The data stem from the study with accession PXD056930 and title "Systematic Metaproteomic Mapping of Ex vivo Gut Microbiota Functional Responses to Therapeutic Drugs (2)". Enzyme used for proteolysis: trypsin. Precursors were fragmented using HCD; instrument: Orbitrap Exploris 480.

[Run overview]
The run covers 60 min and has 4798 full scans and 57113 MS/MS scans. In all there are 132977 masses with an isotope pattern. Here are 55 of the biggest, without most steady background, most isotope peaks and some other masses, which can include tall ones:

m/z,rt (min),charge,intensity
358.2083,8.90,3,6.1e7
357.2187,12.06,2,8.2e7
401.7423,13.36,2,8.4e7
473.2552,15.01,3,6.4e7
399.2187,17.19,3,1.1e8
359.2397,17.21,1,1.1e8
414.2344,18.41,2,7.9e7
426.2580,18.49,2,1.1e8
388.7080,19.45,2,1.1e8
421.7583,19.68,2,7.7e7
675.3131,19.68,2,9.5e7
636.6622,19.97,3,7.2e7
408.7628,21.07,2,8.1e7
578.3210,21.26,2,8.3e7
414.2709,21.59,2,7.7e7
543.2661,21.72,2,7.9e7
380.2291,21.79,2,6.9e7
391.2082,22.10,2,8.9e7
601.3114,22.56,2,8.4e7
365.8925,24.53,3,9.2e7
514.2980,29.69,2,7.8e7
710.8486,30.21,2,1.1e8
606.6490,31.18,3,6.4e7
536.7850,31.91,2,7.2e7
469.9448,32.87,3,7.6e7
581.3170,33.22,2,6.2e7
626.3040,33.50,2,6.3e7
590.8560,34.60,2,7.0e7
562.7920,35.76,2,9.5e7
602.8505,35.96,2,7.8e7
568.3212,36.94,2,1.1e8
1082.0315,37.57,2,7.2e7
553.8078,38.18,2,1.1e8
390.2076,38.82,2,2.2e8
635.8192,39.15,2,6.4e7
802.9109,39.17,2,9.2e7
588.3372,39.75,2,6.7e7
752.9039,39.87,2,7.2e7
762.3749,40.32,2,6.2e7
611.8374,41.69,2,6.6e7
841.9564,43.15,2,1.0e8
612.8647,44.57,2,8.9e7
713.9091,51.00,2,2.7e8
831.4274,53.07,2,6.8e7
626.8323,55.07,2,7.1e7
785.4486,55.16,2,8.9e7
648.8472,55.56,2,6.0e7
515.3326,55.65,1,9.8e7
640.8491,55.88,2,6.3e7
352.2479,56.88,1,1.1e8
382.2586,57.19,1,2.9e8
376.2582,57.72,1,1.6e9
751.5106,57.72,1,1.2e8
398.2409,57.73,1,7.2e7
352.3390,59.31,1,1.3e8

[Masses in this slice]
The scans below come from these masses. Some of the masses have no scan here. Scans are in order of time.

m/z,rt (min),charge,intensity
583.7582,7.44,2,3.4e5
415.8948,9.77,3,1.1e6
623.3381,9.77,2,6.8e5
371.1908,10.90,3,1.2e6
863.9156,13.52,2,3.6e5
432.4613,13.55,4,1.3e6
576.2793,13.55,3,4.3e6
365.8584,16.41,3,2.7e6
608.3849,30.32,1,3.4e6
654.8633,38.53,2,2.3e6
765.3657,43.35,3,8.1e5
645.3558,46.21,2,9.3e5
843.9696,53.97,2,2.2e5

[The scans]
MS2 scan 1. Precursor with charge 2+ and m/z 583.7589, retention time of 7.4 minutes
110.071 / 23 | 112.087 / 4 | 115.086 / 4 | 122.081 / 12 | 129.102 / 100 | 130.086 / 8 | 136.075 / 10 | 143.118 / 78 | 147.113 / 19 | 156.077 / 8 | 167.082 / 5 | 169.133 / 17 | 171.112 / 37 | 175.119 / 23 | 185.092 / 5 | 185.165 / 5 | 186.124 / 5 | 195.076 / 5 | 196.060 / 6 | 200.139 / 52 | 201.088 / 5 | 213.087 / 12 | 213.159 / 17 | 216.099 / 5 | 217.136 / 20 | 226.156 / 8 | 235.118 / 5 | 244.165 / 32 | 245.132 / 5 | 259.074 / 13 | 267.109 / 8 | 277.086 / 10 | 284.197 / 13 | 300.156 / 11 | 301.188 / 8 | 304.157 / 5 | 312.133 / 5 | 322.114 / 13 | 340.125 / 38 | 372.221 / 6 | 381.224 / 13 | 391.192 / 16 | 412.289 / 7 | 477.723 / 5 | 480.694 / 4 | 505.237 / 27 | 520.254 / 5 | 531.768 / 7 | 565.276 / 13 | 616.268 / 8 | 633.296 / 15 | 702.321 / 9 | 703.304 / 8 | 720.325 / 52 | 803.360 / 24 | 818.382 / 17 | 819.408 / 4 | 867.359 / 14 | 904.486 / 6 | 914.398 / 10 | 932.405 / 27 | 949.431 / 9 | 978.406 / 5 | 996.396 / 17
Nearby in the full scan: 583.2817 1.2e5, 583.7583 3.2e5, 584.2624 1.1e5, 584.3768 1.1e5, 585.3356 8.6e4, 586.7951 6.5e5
Peak annotations:
175.119	y(1)
304.157	y(2)
391.192	y(3)
505.237	y(4)
633.296	y(5)
720.325	y(6)
867.359	y(7)
996.396	y(8)
171.112	b(2)
300.156	b(3)
616.268	y(5)-NH3
702.321	y(6)-H2O
703.304	y(6)-NH3
803.360	y(7)-CH4SO
932.405	y(8)-CH4SO
978.406	y(8)-H2O
143.118	a(2)
112.087	imm. R-NH3
Peptide: GLEM[+15.9949]SQNSER 99%

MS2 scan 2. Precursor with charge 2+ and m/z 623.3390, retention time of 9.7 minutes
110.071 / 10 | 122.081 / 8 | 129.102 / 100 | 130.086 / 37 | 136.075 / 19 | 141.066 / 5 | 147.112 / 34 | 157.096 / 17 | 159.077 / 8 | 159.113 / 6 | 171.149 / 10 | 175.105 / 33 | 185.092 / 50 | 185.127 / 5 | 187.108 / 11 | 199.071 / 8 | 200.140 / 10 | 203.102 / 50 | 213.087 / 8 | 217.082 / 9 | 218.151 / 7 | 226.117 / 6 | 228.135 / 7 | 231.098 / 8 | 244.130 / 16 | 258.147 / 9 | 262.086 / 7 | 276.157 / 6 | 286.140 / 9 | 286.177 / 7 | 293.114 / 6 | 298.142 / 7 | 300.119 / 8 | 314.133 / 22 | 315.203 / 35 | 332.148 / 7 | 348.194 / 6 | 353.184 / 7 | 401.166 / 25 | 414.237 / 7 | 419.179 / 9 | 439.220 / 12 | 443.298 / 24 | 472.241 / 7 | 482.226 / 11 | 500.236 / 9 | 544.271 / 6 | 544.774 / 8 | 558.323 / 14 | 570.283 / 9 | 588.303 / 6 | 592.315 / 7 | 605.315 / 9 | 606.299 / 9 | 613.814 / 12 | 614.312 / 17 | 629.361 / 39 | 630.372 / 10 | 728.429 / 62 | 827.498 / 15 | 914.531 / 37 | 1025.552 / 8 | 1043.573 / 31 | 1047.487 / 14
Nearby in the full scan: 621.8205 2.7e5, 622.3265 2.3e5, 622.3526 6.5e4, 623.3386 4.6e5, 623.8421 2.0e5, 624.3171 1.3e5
Peak annotations:
147.112	y(1)
218.151	y(2)
315.203	y(3)
443.298	y(4)
558.323	y(5)
629.361	y(6)
728.429	y(7)
827.498	y(8)
914.531	y(9)
1043.573	y(10)
203.102	b(2)
332.148	b(3)
419.179	b(4)
129.102	y(1)-H2O
130.086	y(1)-NH3
200.140	y(2)-H2O
1025.552	y(10)-H2O
185.092	b(2)-H2O
314.133	b(3)-H2O
401.166	b(4)-H2O
500.236	b(5)-H2O
175.105	a(2)
159.113	internal SV-CO
187.108	internal SV
199.071	internal ES-H2O
213.087	internal TE-H2O
217.082	internal ES
231.098	internal TE
244.130	internal DK
286.140	internal VAD
286.177	internal SVV
414.237	internal VADK
Peptide: TTESVVADKPAK 99%

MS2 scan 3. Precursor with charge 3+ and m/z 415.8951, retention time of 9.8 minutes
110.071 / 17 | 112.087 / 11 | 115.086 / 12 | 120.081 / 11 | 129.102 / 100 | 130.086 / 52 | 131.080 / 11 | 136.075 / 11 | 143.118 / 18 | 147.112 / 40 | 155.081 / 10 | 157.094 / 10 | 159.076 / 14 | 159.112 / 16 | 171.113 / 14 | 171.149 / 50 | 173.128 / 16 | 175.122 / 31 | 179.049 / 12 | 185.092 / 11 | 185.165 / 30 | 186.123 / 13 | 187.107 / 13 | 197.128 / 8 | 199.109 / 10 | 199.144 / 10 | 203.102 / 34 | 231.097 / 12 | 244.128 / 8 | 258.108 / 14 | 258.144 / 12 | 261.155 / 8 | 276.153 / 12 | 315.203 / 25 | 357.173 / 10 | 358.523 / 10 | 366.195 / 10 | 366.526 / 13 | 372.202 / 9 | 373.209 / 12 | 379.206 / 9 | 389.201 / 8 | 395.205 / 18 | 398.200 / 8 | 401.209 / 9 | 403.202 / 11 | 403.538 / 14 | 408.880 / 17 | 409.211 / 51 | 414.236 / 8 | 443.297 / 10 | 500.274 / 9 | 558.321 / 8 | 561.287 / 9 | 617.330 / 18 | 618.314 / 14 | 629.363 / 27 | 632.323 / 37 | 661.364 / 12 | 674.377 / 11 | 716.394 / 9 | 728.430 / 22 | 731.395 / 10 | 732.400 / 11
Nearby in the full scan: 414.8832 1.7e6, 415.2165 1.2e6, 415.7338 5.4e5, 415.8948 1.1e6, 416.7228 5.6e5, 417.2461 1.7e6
Same neutral mass as scan 2, at another charge and at about the same time. Recurring here: scan 2's b(2), y(1), y(3), y(4), y(5), y(6) and y(7).
Peak annotations:
147.112	y(1)
315.203	y(3)
443.297	y(4)
558.321	y(5)
629.363	y(6)
728.430	y(7)
203.102	b(2)
129.102	y(1)-H2O
130.086	y(1)-NH3
185.092	b(2)-H2O
414.236	internal VADK
Peptide: TTESVVADKPAK 99%

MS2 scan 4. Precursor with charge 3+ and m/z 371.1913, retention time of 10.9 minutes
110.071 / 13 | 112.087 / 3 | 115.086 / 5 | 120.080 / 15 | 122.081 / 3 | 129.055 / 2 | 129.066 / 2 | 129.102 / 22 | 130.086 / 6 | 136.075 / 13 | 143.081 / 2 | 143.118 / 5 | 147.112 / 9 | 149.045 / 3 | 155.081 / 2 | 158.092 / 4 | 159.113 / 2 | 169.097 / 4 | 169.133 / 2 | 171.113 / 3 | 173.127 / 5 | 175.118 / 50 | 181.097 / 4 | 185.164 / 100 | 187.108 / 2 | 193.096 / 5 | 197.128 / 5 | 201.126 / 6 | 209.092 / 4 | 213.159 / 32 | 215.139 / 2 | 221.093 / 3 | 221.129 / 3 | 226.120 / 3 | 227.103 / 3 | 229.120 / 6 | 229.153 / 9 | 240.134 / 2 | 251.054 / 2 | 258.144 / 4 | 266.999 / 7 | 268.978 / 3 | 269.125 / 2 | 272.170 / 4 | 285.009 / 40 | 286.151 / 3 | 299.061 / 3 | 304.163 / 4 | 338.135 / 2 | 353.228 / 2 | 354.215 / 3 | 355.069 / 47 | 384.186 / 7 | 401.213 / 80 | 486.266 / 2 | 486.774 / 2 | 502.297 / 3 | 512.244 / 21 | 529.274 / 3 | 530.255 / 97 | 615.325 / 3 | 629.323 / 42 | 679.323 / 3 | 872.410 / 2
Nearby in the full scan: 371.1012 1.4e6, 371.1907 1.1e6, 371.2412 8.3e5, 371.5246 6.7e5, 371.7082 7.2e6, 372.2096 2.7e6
Peak annotations:
175.118	y(1)
304.163	y(2)
401.213	y(3)
530.255	y(4)
143.081	b(2)
240.134	b(3)
158.092	y(1)-NH3
286.151	y(2)-H2O
384.186	y(3)-NH3
512.244	y(4)-H2O
115.086	a(2)
112.087	imm. R-NH3
Peptide: AAPAAQAEPER as its M+1 isotope 80%

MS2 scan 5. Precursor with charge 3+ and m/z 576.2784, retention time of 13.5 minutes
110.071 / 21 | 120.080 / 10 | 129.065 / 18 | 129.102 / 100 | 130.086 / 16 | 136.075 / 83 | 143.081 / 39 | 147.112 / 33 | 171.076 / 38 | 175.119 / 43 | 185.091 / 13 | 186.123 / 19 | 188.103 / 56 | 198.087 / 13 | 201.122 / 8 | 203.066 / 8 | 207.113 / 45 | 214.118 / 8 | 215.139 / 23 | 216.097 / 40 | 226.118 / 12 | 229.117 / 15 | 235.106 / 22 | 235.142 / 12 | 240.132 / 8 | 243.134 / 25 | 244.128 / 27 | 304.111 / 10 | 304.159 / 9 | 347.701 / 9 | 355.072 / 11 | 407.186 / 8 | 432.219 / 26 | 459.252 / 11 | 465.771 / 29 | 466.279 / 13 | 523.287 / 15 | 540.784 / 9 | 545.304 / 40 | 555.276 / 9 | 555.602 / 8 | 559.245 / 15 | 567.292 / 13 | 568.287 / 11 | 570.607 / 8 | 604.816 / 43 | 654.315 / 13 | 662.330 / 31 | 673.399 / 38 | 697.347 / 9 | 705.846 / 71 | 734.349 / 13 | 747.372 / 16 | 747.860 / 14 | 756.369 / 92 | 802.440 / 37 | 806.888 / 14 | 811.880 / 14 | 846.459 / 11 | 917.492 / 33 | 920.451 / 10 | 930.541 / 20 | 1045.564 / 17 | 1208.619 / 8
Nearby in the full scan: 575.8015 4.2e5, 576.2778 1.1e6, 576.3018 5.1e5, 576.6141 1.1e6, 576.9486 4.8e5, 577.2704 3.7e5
Peak annotations:
175.119	y(1)
304.159	y(2)
432.219	y(3)
545.304	y(4)
673.399	y(5)
802.440	y(6)
930.541	y(7)
465.771	y(7)(2+)
1045.564	y(8)
523.287	y(8)(2+)
1208.619	y(9)
604.816	y(9)(2+)
662.330	y(10)(2+)
705.846	y(11)(2+)
756.369	y(12)(2+)
806.888	y(13)(2+)
216.097	b(2)
747.860	y(12)-NH3(2+)
198.087	b(2)-H2O
188.103	a(2)
570.607	p-NH3(3+)
203.066	internal SD
244.128	internal DK
304.111	internal TSD
136.075	imm. Y
Peptide: NTTSDYDKEKLQER 99%

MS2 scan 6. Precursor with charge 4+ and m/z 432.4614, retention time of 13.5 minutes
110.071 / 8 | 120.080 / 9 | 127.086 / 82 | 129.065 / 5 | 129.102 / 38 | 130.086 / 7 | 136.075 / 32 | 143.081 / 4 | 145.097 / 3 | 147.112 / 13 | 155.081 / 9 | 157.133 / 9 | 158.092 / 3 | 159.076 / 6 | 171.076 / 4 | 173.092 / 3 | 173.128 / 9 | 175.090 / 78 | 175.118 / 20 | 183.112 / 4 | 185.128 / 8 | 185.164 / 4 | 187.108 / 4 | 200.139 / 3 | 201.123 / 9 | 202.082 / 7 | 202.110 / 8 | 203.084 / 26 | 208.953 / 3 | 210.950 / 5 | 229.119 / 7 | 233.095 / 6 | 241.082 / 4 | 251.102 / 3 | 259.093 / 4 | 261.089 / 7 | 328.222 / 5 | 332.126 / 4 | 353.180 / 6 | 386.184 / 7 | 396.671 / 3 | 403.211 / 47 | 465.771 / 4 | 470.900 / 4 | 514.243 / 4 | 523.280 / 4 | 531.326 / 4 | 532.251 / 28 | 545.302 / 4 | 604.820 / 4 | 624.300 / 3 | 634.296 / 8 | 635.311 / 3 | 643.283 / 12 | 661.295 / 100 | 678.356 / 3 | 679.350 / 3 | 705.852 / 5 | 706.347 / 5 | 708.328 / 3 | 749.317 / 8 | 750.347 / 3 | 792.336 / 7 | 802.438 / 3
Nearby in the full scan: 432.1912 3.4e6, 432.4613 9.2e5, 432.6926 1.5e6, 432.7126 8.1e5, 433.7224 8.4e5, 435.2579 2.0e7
The same neutral mass as scan 5, at another charge and at about the same time. The peaks in common include scan 5's y(1), y(4), y(6), y(7)(2+), y(8)(2+), y(9)(2+) and y(11)(2+).
Peak annotations:
175.118	y(1)
545.302	y(4)
802.438	y(6)
465.771	y(7)(2+)
523.280	y(8)(2+)
604.820	y(9)(2+)
705.852	y(11)(2+)
470.900	y(11)(3+)
158.092	y(1)-NH3
136.075	imm. Y
706.347	y(11)(2+) M+1
Peptide: NTTSDYDKEKLQER 90%

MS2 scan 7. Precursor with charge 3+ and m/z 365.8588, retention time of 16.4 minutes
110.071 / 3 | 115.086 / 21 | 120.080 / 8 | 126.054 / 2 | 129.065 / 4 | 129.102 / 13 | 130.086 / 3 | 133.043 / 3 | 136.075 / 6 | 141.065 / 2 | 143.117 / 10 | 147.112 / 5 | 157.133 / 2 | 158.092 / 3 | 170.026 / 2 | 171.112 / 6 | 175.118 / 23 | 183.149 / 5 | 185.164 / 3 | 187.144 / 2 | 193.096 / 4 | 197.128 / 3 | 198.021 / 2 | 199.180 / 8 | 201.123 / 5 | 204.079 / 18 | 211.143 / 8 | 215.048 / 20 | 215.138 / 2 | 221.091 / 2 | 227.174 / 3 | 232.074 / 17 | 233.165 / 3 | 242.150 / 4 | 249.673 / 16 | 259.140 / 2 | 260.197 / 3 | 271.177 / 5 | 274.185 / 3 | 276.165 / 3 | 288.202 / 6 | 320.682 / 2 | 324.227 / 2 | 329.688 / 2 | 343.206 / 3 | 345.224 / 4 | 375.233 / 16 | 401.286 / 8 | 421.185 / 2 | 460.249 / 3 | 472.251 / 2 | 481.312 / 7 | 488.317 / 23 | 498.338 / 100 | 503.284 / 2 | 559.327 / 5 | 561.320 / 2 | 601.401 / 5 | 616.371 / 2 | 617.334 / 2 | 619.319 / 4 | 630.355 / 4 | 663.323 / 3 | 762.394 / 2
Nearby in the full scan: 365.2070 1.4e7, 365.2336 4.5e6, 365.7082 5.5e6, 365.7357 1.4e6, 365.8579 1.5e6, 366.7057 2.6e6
Peak annotations:
175.118	y(1)
421.185	y(3)
663.323	y(5)
762.394	y(6)
171.112	b(2)
158.092	y(1)-NH3
143.117	a(2)
136.075	imm. Y
Peptide: IGYVNKMDR 90%

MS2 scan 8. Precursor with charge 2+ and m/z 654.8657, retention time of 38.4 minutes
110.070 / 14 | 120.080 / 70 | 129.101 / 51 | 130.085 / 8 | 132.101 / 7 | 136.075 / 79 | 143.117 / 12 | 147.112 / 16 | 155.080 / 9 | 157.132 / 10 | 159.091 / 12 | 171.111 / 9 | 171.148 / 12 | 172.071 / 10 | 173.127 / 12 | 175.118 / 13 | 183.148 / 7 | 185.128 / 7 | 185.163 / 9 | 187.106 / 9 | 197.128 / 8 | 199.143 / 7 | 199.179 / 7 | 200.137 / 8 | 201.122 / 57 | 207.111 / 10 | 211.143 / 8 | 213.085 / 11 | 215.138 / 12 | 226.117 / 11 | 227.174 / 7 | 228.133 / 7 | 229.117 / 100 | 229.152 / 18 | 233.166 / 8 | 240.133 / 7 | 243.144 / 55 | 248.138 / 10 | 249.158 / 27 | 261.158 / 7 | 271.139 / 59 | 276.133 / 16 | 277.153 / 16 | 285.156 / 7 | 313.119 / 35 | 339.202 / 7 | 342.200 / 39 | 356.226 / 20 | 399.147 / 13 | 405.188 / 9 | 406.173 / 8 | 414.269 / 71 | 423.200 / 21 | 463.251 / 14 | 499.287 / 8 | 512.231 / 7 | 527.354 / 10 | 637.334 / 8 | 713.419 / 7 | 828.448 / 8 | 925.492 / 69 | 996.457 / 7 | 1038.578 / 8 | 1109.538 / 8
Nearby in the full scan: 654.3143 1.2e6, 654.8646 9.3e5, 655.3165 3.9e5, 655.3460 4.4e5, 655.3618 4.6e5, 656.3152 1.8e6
Peak annotations:
147.112	y(1)
414.269	y(4)
527.354	y(5)
713.419	y(7)
828.448	y(8)
925.492	y(9)
463.251	y(9)(2+)
1038.578	y(10)
172.071	b(3)
271.139	b(4)
129.101	y(1)-H2O
130.085	y(1)-NH3
243.144	a(4)
399.147	internal PDAD
512.231	internal PDADI
Peptide: GGGVIPDADIPGLK 99%

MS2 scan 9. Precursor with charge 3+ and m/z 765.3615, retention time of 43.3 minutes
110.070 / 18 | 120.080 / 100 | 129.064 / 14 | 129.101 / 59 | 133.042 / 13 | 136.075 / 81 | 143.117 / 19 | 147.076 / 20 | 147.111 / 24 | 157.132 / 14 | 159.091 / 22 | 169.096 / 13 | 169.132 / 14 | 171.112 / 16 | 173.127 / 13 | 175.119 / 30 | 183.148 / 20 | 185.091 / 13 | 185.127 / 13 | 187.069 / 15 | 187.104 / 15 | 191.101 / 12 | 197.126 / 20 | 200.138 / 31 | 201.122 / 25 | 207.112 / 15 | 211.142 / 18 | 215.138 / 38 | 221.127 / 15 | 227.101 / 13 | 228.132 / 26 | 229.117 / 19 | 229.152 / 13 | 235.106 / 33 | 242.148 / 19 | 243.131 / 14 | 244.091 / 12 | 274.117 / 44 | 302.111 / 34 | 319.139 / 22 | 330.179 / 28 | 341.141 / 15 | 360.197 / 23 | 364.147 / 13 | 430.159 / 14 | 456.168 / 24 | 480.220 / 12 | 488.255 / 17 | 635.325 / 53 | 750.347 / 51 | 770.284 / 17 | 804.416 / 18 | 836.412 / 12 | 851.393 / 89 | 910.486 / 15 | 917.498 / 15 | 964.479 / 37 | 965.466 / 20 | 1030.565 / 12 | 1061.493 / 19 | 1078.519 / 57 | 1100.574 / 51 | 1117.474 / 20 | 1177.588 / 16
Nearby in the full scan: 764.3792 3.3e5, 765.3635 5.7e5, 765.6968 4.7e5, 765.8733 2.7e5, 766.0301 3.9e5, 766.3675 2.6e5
Peak annotations:
175.119	y(1)
360.197	y(3)
488.255	y(4)
635.325	y(5)
750.347	y(6)
851.393	y(7)
964.479	y(8)
1078.519	y(9)
1177.588	y(10)
235.106	b(2)
1117.474	b(10)
1061.493	y(9)-NH3
330.179	b(3)-H2O
207.112	a(2)
341.141	internal PDQ
364.147	internal TDF
456.168	internal PDQD
120.080	imm. F
Peptide: FSLPDQDGEQVNLTDFQGQR 99%

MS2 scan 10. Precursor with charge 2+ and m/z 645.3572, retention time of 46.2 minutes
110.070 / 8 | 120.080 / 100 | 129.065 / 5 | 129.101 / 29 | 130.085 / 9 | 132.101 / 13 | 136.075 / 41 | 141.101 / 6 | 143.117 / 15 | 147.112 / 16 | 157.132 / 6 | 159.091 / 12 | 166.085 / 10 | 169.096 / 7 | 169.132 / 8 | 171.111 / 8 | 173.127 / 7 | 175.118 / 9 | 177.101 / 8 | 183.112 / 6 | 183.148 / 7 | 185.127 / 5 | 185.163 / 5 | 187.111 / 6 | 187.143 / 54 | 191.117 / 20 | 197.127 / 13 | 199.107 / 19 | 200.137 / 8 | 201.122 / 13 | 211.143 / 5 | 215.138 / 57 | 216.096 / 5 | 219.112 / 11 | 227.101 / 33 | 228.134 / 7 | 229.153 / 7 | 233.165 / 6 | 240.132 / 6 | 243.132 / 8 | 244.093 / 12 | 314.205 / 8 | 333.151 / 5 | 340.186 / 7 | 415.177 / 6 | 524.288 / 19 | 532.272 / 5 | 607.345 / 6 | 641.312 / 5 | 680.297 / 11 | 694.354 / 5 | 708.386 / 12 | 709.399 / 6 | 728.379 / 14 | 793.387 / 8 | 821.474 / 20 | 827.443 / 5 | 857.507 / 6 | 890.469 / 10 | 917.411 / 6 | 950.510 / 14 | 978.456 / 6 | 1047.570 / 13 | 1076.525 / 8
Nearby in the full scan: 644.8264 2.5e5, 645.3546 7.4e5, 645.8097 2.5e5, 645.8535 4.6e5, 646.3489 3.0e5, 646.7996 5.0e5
Peak annotations:
147.112	y(1)
607.345	y(5)
708.386	y(6)
821.474	y(7)
950.510	y(8)
1047.570	y(9)
524.288	y(9)(2+)
243.132	b(2)
340.186	b(3)
129.101	y(1)-H2O
130.085	y(1)-NH3
215.138	a(2)
641.312	internal PELTAE
120.080	imm. F
Peptide: ELPELTAEFIK 99%

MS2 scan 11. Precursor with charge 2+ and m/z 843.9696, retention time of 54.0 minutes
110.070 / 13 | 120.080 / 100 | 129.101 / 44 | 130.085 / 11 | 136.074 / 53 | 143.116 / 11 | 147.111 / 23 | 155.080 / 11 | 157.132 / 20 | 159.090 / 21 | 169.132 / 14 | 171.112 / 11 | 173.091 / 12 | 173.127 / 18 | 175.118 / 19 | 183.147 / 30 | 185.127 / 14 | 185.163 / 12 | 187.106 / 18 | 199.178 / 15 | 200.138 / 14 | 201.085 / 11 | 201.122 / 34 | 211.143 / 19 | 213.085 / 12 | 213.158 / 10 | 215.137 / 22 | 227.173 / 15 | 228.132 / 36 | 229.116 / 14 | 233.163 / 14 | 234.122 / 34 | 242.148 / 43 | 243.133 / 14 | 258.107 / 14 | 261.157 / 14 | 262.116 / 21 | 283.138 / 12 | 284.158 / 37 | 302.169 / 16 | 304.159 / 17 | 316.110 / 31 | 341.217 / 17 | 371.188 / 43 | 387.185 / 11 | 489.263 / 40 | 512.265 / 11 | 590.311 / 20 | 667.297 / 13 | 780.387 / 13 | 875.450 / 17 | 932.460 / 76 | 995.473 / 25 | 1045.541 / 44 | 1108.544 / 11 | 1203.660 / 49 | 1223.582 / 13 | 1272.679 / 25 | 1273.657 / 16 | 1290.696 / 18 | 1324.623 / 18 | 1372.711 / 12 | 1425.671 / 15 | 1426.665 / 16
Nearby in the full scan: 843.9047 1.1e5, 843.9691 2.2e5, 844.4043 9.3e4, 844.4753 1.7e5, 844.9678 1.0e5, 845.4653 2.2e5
Peak annotations:
147.111	y(1)
489.263	y(5)
590.311	y(6)
875.450	y(9)
932.460	y(10)
1045.541	y(11)
1272.679	y(13)
302.169	b(3)
129.101	y(1)-H2O
130.085	y(1)-NH3
187.106	y(2)-NH3
284.158	b(3)-H2O
512.265	b(5)-NH3
228.132	internal IGG
341.217	internal LLN
387.185	internal GLDT
Peptide: STLLNLIGGLDTPTSGK 98%

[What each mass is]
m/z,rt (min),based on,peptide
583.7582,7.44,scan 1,GLEM[+15.9949]SQNSER
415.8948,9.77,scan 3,TTESVVADKPAK
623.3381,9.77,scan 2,TTESVVADKPAK
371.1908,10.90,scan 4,AAPAAQAEPER as its M+1 isotope (uncertain)
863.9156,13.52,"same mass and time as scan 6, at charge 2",NTTSDYDKEKLQER
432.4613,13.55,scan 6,NTTSDYDKEKLQER
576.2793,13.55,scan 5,NTTSDYDKEKLQER
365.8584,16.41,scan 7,IGYVNKMDR
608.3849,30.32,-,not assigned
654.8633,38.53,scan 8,GGGVIPDADIPGLK
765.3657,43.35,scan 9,FSLPDQDGEQVNLTDFQGQR
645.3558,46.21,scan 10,ELPELTAEFIK
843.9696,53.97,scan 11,STLLNLIGGLDTPTSGK